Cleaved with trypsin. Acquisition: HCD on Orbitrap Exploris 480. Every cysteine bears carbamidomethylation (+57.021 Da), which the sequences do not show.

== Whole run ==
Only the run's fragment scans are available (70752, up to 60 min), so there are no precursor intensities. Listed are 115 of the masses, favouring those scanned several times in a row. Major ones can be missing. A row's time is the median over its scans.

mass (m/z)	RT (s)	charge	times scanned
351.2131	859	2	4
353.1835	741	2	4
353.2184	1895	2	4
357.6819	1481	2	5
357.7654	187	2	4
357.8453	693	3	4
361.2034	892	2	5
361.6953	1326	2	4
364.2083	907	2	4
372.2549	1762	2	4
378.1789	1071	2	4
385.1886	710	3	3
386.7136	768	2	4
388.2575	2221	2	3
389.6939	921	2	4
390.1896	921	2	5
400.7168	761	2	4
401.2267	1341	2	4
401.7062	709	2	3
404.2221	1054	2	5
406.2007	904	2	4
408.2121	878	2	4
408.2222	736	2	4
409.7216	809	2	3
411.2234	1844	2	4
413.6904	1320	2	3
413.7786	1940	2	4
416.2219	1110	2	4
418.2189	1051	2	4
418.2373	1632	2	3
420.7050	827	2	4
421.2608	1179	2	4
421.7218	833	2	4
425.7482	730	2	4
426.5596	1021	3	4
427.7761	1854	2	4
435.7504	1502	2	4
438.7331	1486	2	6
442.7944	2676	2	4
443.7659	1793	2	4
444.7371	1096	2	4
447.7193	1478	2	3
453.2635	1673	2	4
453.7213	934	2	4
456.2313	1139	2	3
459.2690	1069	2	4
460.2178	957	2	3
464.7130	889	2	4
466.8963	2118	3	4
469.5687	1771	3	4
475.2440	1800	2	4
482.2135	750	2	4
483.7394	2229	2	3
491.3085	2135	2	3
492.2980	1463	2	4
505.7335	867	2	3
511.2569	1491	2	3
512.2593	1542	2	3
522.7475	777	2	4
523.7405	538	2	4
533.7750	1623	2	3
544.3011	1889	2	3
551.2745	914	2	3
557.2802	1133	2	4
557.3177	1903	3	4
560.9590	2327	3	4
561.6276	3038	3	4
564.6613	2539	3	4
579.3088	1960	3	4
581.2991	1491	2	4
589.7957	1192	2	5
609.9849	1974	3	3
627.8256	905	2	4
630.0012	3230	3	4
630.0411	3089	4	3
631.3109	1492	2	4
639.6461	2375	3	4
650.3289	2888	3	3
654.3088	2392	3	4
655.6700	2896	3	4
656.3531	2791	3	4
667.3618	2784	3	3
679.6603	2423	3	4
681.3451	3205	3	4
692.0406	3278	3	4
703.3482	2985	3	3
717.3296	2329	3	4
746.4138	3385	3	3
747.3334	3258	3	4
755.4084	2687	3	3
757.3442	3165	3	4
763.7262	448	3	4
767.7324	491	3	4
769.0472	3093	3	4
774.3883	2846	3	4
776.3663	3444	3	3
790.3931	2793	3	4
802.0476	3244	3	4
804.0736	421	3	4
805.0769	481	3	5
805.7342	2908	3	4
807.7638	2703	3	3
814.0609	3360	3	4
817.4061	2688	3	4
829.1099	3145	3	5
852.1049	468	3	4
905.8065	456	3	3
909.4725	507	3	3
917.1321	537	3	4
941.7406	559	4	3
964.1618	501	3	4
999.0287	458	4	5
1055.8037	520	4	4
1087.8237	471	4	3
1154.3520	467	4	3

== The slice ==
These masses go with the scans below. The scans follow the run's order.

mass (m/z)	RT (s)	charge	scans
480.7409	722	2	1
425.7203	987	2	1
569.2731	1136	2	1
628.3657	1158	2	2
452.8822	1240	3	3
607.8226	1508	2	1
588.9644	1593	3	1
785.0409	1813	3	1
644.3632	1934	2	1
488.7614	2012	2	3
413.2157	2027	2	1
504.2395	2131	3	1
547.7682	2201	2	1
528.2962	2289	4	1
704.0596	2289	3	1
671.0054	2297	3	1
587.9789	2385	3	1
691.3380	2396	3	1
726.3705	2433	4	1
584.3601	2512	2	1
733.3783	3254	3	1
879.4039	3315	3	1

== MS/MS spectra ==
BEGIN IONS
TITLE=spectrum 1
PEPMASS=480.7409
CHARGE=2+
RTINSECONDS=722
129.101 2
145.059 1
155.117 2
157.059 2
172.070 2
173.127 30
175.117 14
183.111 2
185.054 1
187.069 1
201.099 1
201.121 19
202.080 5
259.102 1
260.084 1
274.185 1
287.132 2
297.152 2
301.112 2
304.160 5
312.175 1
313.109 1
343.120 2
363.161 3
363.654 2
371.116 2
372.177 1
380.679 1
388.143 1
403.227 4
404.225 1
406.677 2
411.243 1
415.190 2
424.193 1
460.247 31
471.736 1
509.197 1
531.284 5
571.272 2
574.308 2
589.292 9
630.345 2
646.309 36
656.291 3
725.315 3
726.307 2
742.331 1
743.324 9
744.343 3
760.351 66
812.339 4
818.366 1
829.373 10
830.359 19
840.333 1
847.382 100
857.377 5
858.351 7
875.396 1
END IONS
Ions assigned: {"175.117": "y1 +R", "304.160": "y2 +E", "403.227": "y3 +V", "460.247": "y4 +G", "589.292": "y5 +E", "646.309": "y6 +G", "760.351": "y7 +N", "380.679": "y7(2+)", "847.382": "y8 +S", "424.193": "y8(2+)", "201.121": "b2 +IS", "287.132": "y2-17", "743.324": "y7-17", "829.373": "y8-18", "830.359": "y8-17", "415.190": "y8-18(2+)", "183.111": "b2-18", "297.152": "b3-18", "173.127": "a2", "471.736": "precursor-18(2+)", "172.070": "int(NG)", "187.069": "int(GE)", "202.080": "int(SN)", "259.102": "int(SNG)", "301.112": "int(NGE)", "388.143": "int(SNGE)"}
Suggested sequence: ISNGEGVER [secure]

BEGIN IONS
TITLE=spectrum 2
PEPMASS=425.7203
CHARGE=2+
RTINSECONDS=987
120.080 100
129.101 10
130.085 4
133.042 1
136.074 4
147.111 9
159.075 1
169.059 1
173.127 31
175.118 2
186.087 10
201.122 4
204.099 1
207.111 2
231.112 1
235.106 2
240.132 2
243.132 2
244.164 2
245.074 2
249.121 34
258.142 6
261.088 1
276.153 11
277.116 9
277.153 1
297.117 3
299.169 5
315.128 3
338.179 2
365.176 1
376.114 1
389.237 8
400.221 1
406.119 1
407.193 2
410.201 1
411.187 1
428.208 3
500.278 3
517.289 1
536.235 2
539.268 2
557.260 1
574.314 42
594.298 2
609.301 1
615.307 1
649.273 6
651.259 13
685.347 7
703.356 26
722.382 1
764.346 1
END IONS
Ions assigned: {"147.111": "y1 +K", "276.153": "y2 +E", "389.237": "y3 +L", "517.289": "y4 +Q", "574.314": "y5 +G", "703.356": "y6 +E", "277.116": "b2 +FE", "129.101": "y1-18", "130.085": "y1-17", "258.142": "y2-18", "685.347": "y6-18", "249.121": "a2", "186.087": "int(GQ)", "243.132": "int(LE)", "297.117": "int(EGQ-18)", "299.169": "int(GQL)", "315.128": "int(EGQ)", "428.208": "int(EGQL)", "120.080": "Imm-F"}
Suggested sequence: FEGQLEK [secure]

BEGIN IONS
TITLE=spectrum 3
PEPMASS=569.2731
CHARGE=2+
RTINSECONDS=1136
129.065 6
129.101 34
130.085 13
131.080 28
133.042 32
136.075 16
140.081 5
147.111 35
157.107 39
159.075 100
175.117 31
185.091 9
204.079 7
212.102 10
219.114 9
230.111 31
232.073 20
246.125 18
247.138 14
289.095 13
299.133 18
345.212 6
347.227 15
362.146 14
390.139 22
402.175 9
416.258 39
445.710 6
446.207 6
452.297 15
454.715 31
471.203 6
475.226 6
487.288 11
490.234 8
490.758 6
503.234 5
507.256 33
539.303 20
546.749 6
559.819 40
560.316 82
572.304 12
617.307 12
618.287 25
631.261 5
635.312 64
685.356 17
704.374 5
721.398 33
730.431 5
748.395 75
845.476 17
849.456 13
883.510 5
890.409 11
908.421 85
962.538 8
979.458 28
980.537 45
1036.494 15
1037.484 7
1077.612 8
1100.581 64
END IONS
Ions assigned: {"147.111": "y1 +K", "347.227": "y3 +SI", "507.256": "y4 +C", "635.312": "y5 +Q", "748.395": "y6 +I", "908.421": "y7 +C", "454.715": "y7(2+)", "979.458": "y8 +A", "490.234": "y8(2+)", "1036.494": "y9 +G", "159.075": "b2 +TG", "230.111": "b3 +A", "390.139": "b4 +C", "129.101": "y1-18", "130.085": "y1-17", "617.307": "y5-18", "618.287": "y5-17", "890.409": "y7-18", "445.710": "y7-18(2+)", "446.207": "y7-17(2+)", "212.102": "b3-18", "131.080": "a2", "362.146": "a4", "129.065": "int(GA)", "204.079": "int(AC-28)", "232.073": "int(AC)", "289.095": "int(QC)", "402.175": "int(CIQ)", "133.042": "Imm-C(cam)"}
Suggested sequence: TGACIQCSIK [secure]

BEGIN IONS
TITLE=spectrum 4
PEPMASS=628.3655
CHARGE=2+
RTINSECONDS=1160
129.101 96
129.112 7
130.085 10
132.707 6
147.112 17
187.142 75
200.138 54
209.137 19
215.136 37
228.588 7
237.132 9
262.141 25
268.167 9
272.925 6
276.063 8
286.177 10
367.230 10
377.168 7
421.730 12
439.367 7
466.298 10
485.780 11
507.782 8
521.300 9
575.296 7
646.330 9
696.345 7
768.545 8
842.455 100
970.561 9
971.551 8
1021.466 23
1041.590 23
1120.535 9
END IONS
Ions assigned: {"147.112": "y1 +K", "262.141": "y2 +D", "377.168": "y3 +D", "575.296": "y5 +VV", "646.330": "y6 +A", "842.455": "y8 +PV", "421.730": "y8(2+)", "970.561": "y9 +K", "485.780": "y9(2+)", "1041.590": "y10 +A", "521.300": "y10(2+)", "215.136": "b2 +TI", "286.177": "b3 +A", "129.101": "y1-18", "130.085": "y1-17", "268.167": "b3-18", "187.142": "a2", "200.138": "int(AK)", "367.230": "int(PVAV)", "466.298": "int(PVAVV)"}
Suggested sequence: TIAKPVAVVDDK [secure]

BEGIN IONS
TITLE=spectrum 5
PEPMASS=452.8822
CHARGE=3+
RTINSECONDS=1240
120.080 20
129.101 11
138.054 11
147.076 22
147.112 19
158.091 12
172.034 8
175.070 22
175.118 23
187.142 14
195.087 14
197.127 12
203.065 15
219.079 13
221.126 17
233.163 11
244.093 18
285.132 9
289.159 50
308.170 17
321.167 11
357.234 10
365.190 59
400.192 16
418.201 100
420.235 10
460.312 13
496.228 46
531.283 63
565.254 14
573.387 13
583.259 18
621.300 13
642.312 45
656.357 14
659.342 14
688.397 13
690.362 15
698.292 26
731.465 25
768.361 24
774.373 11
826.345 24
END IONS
Ions assigned: {"175.118": "y1 +R", "289.159": "y2 +N", "418.201": "y3 +E", "531.283": "y4 +I", "659.342": "y5 +Q", "774.373": "y6 +D", "195.087": "b2 +HG", "308.170": "b3 +L", "365.190": "b4 +G", "496.228": "b5 +M", "583.259": "b6 +S", "698.292": "b7 +D", "826.345": "b8 +Q", "158.091": "y1-17", "400.192": "y3-18", "642.312": "y5-17", "321.167": "y5-18(2+)", "565.254": "b6-18", "175.070": "int(SD-28)", "203.065": "int(SD)", "219.079": "int(MS)", "244.093": "int(DQ)"}
Suggested sequence: HGLGMSDQIENR [secure]

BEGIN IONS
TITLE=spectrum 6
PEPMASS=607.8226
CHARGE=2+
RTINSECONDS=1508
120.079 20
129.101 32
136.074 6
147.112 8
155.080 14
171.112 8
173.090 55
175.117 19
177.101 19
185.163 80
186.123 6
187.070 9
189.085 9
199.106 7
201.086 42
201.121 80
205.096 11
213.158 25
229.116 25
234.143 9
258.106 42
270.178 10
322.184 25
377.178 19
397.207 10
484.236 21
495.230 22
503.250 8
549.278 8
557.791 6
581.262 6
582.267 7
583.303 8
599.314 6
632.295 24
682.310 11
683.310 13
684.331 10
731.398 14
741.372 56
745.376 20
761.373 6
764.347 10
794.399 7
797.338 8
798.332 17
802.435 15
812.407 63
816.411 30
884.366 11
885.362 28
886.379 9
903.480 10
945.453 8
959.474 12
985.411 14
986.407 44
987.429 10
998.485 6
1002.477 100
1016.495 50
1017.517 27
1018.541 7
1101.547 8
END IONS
Ions assigned: {"175.117": "y1 +R", "503.250": "y4 +EAQ", "632.295": "y5 +E", "745.376": "y6 +I", "816.411": "y7 +A", "945.453": "y8 +E", "1002.477": "y9 +G", "1101.547": "y10 +V", "213.158": "b2 +LV", "270.178": "b3 +G", "185.163": "a2"}
Suggested sequence: LVGEAIEEAQR [secure]
Another precursor seems to contribute: AEGFAGTVSYSK [z=2] - y1 147.112, b2 201.086, y2 234.143, b3 258.106, y3 397.207, y4 484.236, y5 583.303, y7 741.372, y8 812.407, y9 959.474, y10 1016.495

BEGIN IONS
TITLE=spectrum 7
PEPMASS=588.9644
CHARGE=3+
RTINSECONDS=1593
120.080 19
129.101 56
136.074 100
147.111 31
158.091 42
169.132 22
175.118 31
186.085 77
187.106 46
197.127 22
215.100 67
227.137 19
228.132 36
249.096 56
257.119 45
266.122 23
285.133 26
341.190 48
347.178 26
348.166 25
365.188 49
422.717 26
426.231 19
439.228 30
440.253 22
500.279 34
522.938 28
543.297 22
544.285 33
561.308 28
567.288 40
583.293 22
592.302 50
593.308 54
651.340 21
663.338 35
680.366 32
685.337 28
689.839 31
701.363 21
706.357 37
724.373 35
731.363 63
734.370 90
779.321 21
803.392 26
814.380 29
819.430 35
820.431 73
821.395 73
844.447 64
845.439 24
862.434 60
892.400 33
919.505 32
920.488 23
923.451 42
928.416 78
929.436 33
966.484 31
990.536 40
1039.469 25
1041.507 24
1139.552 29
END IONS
Ions assigned: {"147.111": "y1 +K", "341.190": "y3 +GH", "440.253": "y4 +V", "685.337": "y6 +NM", "814.380": "y7 +E", "928.416": "y8 +N", "1041.507": "y9 +I", "266.122": "b2 +QH", "365.188": "b3 +V", "561.308": "b5 +PV", "724.373": "b6 +Y", "129.101": "y1-18", "249.096": "b2-17", "347.178": "b3-18", "348.166": "b3-17", "543.297": "b5-18", "544.285": "b5-17", "706.357": "b6-18", "819.430": "b7-18", "820.431": "b7-17", "583.293": "precursor-17(3+)", "136.074": "Imm-Y"}
Suggested sequence: QHVPVYINENMVGHK [secure]

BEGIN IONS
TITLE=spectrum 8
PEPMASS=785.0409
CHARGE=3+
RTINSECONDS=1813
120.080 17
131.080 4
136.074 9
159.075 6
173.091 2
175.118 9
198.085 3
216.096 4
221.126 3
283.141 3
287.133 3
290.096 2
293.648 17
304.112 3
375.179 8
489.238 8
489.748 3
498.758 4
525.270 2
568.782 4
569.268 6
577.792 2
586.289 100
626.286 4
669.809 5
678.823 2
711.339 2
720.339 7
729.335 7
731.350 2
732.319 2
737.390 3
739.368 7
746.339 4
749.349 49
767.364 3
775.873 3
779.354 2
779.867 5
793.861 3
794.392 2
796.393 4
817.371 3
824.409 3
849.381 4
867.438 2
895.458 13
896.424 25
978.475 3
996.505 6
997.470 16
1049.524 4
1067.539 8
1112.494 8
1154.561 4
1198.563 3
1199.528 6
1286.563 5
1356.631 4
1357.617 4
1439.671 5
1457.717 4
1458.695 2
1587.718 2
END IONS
Ions assigned: no assignments
Suggested sequence: no confident match

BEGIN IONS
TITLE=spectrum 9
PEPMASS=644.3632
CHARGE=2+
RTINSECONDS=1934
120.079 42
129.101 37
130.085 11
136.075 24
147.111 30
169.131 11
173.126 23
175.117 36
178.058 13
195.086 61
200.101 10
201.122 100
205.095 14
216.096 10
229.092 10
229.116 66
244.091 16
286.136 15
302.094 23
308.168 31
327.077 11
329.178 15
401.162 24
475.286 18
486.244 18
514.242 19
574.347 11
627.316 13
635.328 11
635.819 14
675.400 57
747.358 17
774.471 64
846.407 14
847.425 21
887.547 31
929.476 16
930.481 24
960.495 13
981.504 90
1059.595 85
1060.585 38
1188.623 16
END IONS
Ions assigned: {"147.111": "y1 +K", "475.286": "y4 +QSL", "574.347": "y5 +V", "675.400": "y6 +T", "774.471": "y7 +V", "887.547": "y8 +I", "1059.595": "y10 +GD", "1188.623": "y11 +E", "229.116": "b2 +VE", "286.136": "b3 +G", "401.162": "b4 +D", "514.242": "b5 +I", "129.101": "y1-18", "130.085": "y1-17", "201.122": "a2", "216.096": "int(QS)", "302.094": "int(EGD)", "329.178": "int(TVQ)"}
Suggested sequence: VEGDIVTVQSLK [secure]

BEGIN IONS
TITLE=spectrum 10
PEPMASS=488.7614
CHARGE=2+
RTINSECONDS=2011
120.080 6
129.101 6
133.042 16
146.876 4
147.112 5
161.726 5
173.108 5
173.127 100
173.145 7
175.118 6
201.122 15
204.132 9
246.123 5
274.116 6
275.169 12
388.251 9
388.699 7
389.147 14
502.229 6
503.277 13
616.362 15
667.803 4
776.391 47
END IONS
Ions assigned: {"147.112": "y1 +K", "204.132": "y2 +G", "275.169": "y3 +A", "388.251": "y4 +L", "503.277": "y5 +D", "616.362": "y6 +L", "776.391": "y7 +C", "388.699": "y7(2+)", "201.122": "b2 +SL", "129.101": "y1-18", "173.127": "a2", "389.147": "int(CLD)", "502.229": "int(LCLD)", "133.042": "Imm-C(cam)"}
Suggested sequence: SLCLDLAGK [secure]

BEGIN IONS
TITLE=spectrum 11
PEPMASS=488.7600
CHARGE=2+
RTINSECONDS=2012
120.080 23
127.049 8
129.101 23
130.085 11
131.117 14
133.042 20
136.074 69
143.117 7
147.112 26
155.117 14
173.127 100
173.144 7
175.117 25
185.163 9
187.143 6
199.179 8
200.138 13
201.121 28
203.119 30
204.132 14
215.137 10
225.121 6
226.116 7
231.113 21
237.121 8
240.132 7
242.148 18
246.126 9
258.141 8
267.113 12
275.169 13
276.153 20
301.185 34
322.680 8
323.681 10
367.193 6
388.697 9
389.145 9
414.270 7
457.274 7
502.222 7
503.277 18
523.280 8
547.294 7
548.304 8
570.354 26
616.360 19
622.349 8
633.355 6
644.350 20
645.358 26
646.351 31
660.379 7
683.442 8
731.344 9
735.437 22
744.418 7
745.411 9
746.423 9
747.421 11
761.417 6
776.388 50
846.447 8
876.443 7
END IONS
Same precursor as scan 10 and at about the same time. Recurring here: that scan's b2, y1, y2, y3, y5, y6, y7 and y7(2+).
Ions assigned: {"147.112": "y1 +K", "204.132": "y2 +G", "275.169": "y3 +A", "503.277": "y5 +DL", "616.360": "y6 +L", "776.388": "y7 +C", "388.697": "y7(2+)", "201.121": "b2 +SL", "129.101": "y1-18", "130.085": "y1-17", "258.141": "y3-17", "173.127": "a2", "242.148": "int(LAG)", "389.145": "int(CLD)", "133.042": "Imm-C(cam)"}
Suggested sequence: SLCLDLAGK [secure]

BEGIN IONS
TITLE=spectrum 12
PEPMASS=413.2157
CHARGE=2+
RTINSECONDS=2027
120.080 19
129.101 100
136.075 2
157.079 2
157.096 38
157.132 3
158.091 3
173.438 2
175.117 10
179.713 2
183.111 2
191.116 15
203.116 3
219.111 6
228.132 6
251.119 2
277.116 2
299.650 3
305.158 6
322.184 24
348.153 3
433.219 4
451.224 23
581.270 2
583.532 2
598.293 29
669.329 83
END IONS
Ions assigned: {"175.117": "y1 +R", "322.184": "y2 +F", "451.224": "y3 +E", "598.293": "y4 +F", "299.650": "y4(2+)", "669.329": "y5 +A", "157.096": "b2 +GV", "228.132": "b3 +A", "158.091": "y1-17", "305.158": "y2-17", "433.219": "y3-18", "581.270": "y4-17", "129.101": "a2", "191.116": "int(AF-28)", "219.111": "int(AF)", "277.116": "int(FE)", "348.153": "int(AFE)", "120.080": "Imm-F"}
Suggested sequence: GVAFEFR [secure]

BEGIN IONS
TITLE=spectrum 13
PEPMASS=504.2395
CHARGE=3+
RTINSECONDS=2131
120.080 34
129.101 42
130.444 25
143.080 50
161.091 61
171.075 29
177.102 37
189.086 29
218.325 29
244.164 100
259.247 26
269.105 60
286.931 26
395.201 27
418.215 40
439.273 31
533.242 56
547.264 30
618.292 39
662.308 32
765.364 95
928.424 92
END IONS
Ions assigned: {"418.215": "y3 +GWR", "547.264": "y4 +E", "618.292": "y5 +A", "765.364": "y6 +F", "928.424": "y7 +Y", "533.242": "y8(2+) +H", "189.086": "b2 +ST", "171.075": "b2-18", "161.091": "a2", "395.201": "int(SGLH)", "120.080": "Imm-F"}
Suggested sequence: STSGLHYFAEGWR [secure]

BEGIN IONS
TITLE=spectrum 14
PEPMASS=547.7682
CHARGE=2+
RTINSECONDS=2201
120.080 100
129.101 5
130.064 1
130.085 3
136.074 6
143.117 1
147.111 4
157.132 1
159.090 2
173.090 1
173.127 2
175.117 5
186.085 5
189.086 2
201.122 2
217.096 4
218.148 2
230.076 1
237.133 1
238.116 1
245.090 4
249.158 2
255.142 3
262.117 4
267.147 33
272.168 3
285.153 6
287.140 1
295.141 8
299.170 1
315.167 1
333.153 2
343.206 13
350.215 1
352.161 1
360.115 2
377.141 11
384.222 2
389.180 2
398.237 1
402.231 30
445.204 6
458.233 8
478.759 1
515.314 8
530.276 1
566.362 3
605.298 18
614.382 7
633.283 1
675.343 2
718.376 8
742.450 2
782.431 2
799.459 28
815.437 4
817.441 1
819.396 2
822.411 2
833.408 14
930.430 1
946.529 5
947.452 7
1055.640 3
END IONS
Ions assigned: {"175.117": "y1 +R", "272.168": "y2 +P", "343.206": "y3 +A", "458.233": "y4 +D", "605.298": "y5 +F", "718.376": "y6 +L", "833.408": "y7 +D", "947.452": "y8 +N", "262.117": "b2 +FN", "377.141": "b3 +D", "255.142": "y2-17", "930.430": "y8-17", "245.090": "b2-17", "360.115": "b3-17", "230.076": "int(ND)", "120.080": "Imm-F"}
Suggested sequence: FNDLFDAPR [secure]

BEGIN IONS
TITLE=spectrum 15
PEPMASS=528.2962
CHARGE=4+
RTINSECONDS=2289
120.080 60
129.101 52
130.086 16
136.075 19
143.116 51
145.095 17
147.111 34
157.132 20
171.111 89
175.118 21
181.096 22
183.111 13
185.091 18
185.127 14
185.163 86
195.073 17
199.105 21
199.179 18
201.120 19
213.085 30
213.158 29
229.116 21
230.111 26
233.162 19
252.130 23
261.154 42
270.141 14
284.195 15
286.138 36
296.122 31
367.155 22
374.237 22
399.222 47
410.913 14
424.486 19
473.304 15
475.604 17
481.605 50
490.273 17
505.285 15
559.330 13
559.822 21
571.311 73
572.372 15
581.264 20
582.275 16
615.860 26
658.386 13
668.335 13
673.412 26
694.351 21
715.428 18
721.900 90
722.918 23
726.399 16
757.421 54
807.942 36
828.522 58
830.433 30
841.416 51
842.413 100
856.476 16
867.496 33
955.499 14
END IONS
Ions assigned: {"147.111": "y1 +K", "261.154": "y2 +N", "374.237": "y3 +L", "473.304": "y4 +V", "572.372": "y5 +V", "673.412": "y6 +T", "867.496": "y8 +GH", "559.330": "y10(2+) +HL", "615.860": "y11(2+) +I", "410.913": "y11(3+)", "721.900": "y13(2+) +PD", "481.605": "y13(3+)", "757.421": "y14(2+) +A", "505.285": "y14(3+)", "807.942": "y15(2+) +T", "856.476": "y16(2+) +P", "571.311": "y16(3+)", "171.111": "b2 +LG", "284.195": "b3 +L", "399.222": "b4 +D", "129.101": "y1-18", "130.086": "y1-17", "143.116": "a2", "181.096": "int(PT-18)", "183.111": "int(TV-18)", "185.091": "int(DP-28)", "185.163": "int(VL-28)", "199.105": "int(PT)", "201.120": "int(TV)", "213.085": "int(DP)", "213.158": "int(VL)", "229.116": "int(LD)", "252.130": "int(PTA-18)", "270.141": "int(PTA)", "286.138": "int(GLD)"}
Suggested sequence: LGLDPTAPDIHLGHTVVLNK [secure]

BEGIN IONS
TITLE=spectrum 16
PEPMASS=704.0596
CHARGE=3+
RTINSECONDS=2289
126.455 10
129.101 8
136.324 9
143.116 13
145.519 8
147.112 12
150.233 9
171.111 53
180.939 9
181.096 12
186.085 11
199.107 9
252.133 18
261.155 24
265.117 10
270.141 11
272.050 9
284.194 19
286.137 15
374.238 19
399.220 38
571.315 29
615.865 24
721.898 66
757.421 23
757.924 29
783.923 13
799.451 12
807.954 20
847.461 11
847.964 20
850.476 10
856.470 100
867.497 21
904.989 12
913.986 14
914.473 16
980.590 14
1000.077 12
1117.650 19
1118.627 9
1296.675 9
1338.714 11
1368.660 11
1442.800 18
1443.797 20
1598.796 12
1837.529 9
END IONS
Same neutral mass as scan 15, in a different charge state and at about the same time. The peaks in common include that scan's y2, y3, y8, y11(2+), y13(2+), y14(2+), y15(2+) and y16(2+).
Ions assigned: {"147.112": "y1 +K", "261.155": "y2 +N", "374.238": "y3 +L", "867.497": "y8", "980.590": "y9 +L", "1117.650": "y10 +H", "615.865": "y11(2+) +I", "1442.800": "y13 +PD", "721.898": "y13(2+)", "757.421": "y14(2+) +A", "807.954": "y15(2+) +T", "856.470": "y16(2+) +P", "913.986": "y17(2+) +D", "171.111": "b2 +LG", "284.194": "b3 +L", "399.220": "b4 +D", "129.101": "y1-18", "850.476": "y8-17", "847.461": "y16-18(2+)", "847.964": "y16-17(2+)", "904.989": "y17-18(2+)", "143.116": "a2", "181.096": "int(PT-18)", "199.107": "int(PT)", "252.133": "int(PTA-18)", "270.141": "int(PTA)", "286.137": "int(GLD)", "757.924": "y14(2+) isotope", "1443.797": "y13 isotope"}
Suggested sequence: LGLDPTAPDIHLGHTVVLNK [secure]

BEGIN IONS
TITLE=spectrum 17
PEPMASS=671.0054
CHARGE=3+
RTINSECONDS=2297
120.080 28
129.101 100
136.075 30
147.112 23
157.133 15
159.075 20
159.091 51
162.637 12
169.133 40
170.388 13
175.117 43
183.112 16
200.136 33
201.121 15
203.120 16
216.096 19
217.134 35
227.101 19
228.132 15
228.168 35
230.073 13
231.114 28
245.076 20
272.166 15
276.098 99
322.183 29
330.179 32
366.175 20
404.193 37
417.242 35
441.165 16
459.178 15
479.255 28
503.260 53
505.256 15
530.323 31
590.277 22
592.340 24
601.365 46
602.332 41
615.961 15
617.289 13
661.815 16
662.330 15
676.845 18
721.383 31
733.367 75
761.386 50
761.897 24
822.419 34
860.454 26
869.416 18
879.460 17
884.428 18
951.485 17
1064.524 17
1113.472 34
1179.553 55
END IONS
Ions assigned: {"276.098": "y2 +PC", "404.193": "y3 +K", "503.260": "y4 +V", "602.332": "y5 +V", "733.367": "y6 +M", "366.175": "b3 +IDH", "479.255": "b4 +L", "592.340": "b5 +L", "721.383": "b6 +E", "822.419": "b7 +T", "879.460": "b8 +G", "1064.524": "b10 +AN", "1179.553": "b11 +D", "590.277": "b11(2+)", "201.121": "a2", "330.179": "int(VMV)"}
Suggested sequence: IDHLLETGANDVMVVKPC [secure]

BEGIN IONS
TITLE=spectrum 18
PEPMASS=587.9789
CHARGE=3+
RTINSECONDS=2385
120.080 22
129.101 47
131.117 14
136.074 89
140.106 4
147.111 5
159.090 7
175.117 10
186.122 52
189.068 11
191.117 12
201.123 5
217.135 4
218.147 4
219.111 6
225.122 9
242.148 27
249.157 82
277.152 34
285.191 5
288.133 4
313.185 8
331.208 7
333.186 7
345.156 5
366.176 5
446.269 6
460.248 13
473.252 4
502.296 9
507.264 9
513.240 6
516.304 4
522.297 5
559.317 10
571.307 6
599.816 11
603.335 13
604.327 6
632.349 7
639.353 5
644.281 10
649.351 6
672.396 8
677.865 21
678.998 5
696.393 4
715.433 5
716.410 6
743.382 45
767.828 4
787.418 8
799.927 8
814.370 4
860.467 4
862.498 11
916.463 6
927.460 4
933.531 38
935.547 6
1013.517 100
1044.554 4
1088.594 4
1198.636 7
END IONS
Ions assigned: {"175.117": "y1 +R", "331.208": "y3 +GV", "460.248": "y4 +E", "559.317": "y5 +V", "672.396": "y6 +L", "787.418": "y7 +D", "916.463": "y8 +E", "1013.517": "y9 +P", "507.264": "y9(2+)", "571.307": "y10(2+) +K", "1198.636": "y11 +G", "599.816": "y11(2+)", "649.351": "y12(2+) +V", "677.865": "y13(2+) +G", "743.382": "y14(2+) +M", "799.927": "y15(2+) +L", "277.152": "b2 +YL", "249.157": "a2", "186.122": "int(GK)", "189.068": "int(MG)", "285.191": "int(VGK)", "288.133": "int(MGV)", "345.156": "int(MGVG)", "136.074": "Imm-Y"}
Suggested sequence: YLMGVGKPEDLVEGVR [secure]

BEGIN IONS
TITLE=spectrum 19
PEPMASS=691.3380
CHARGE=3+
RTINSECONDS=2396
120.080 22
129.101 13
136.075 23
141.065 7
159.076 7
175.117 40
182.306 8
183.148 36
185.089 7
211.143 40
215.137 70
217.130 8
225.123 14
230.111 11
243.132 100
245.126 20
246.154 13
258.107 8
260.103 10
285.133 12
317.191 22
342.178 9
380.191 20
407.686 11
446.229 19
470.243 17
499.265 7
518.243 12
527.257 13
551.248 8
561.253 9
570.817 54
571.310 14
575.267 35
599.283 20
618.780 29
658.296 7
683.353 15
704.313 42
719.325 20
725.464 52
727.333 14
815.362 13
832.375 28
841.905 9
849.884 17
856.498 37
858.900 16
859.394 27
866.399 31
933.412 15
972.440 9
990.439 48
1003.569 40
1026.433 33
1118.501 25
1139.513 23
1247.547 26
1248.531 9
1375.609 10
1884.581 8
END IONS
Ions assigned: {"175.117": "y1 +R", "246.154": "y2 +A", "317.191": "y3 +A", "446.229": "y4 +E", "575.267": "y5 +E", "704.313": "y6 +E", "832.375": "y7 +Q", "933.412": "y8 +T", "990.439": "y9 +G", "1118.501": "y10 +Q", "1247.547": "y11 +E", "1375.609": "y12 +Q", "858.900": "y15(2+) +PLM", "243.132": "b2 +EL", "815.362": "y7-17", "407.686": "y7-18(2+)", "972.440": "y9-18", "551.248": "y10-17(2+)", "849.884": "y15-18(2+)", "225.123": "b2-18", "215.137": "a2", "141.065": "int(GT-18)", "159.076": "int(GT)", "183.148": "int(IP-28)", "211.143": "int(IP)", "230.111": "int(TQ)", "258.107": "int(QE)", "260.103": "int(MQ)", "470.243": "int(PLMQ)", "599.283": "int(PLMQE)"}
Suggested sequence: ELIPLMQEQGTQEEEAAR [secure]

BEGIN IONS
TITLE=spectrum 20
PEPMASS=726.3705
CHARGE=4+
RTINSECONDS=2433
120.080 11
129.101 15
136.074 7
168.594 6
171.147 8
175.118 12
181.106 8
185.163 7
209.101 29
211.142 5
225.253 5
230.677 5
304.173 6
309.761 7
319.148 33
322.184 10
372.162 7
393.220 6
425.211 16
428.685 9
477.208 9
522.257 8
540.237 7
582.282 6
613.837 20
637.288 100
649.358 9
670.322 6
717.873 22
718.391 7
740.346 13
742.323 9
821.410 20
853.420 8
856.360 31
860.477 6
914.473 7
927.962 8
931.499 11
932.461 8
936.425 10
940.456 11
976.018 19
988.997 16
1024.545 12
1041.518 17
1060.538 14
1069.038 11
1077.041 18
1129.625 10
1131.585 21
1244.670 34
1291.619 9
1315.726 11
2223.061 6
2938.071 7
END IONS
Ions assigned: {"175.118": "y1 +R", "425.211": "y3 +SY", "540.237": "y4 +D", "637.288": "y5 +P", "319.148": "y5(2+)", "372.162": "b3 +YAH", "742.323": "b7", "856.360": "b8 +N", "428.685": "b8(2+)", "477.208": "b9(2+) +P", "582.282": "b11(2+) +PL", "136.074": "Imm-Y"}
Suggested sequence: YAHQGGQNPPLIVIHGNALDAVPDSYR [probable]

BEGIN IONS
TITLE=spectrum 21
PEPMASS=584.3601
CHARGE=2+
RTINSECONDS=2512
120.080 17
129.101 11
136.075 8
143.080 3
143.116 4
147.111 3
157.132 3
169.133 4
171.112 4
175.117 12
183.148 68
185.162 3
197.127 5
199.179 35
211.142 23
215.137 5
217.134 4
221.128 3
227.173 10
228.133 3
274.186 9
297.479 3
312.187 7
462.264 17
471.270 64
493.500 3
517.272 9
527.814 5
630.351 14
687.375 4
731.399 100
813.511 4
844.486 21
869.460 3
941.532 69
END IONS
Ions assigned: {"175.117": "y1 +R", "274.186": "y2 +V", "517.272": "y4 +NE", "630.351": "y5 +L", "731.399": "y6 +T", "844.486": "y7 +I", "941.532": "y8 +P", "471.270": "y8(2+)", "527.814": "y9(2+) +L", "227.173": "b2 +LL", "462.264": "y8-18(2+)", "199.179": "a2", "183.148": "int(LP-28)", "197.127": "int(IT-18)", "211.142": "int(LP)", "215.137": "int(IT)", "228.133": "int(LN)", "312.187": "int(PIT)"}
Suggested sequence: LLPITLNEVR [secure]

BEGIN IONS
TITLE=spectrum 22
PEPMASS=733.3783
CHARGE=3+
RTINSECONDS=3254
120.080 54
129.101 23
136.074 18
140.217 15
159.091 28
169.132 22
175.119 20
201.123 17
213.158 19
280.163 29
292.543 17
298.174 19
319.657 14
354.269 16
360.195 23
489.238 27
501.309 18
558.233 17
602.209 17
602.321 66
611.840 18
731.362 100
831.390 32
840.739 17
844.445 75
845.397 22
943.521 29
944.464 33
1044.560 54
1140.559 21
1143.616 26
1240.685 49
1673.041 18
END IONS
Ions assigned: no assignments
Suggested sequence: no peptide assigned

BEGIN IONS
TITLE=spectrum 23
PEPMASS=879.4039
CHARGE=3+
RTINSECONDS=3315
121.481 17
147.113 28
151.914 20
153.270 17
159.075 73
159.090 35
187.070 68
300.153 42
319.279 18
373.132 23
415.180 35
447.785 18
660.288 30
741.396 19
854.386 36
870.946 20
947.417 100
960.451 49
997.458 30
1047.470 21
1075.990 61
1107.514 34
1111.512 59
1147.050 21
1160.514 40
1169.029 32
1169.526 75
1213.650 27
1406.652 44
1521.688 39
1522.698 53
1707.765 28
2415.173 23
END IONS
Ions assigned: {"147.113": "y1 +K", "660.288": "y5", "960.451": "y8 +SGR", "1107.514": "y9 +F", "1406.652": "y12 +GEL", "1521.688": "y13 +D", "1707.765": "y14 +W", "854.386": "y14(2+)", "947.417": "y15(2+) +W", "1047.470": "y17(2+) +TV", "1075.990": "y18(2+) +G", "1111.512": "y19(2+) +A", "1169.029": "y20(2+) +D", "187.070": "b2 +DA", "300.153": "b3 +I", "415.180": "b4 +D", "1160.514": "y20-17(2+)", "159.075": "a2", "159.090": "Imm-W", "1169.526": "y20(2+) isotope", "1522.698": "y13 isotope"}
Suggested sequence: DAIDAGTVWWDGELFSGRPDWDK [secure]

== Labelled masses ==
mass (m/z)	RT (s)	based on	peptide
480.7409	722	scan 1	ISNGEGVER
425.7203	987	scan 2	FEGQLEK
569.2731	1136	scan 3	TGACIQCSIK
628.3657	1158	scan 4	TIAKPVAVVDDK
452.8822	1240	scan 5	HGLGMSDQIENR
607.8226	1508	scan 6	LVGEAIEEAQR
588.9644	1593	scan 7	QHVPVYINENMVGHK
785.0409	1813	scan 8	unlabelled
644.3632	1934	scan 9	VEGDIVTVQSLK
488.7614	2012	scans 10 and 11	SLCLDLAGK
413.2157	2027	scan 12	GVAFEFR
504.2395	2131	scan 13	STSGLHYFAEGWR
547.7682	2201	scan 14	FNDLFDAPR
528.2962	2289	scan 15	LGLDPTAPDIHLGHTVVLNK
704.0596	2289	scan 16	LGLDPTAPDIHLGHTVVLNK
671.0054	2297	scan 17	IDHLLETGANDVMVVKPC
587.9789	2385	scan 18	YLMGVGKPEDLVEGVR
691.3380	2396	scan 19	ELIPLMQEQGTQEEEAAR
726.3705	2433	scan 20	YAHQGGQNPPLIVIHGNALDAVPDSYR
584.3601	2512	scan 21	LLPITLNEVR
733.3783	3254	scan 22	unlabelled
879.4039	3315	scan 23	DAIDAGTVWWDGELFSGRPDWDK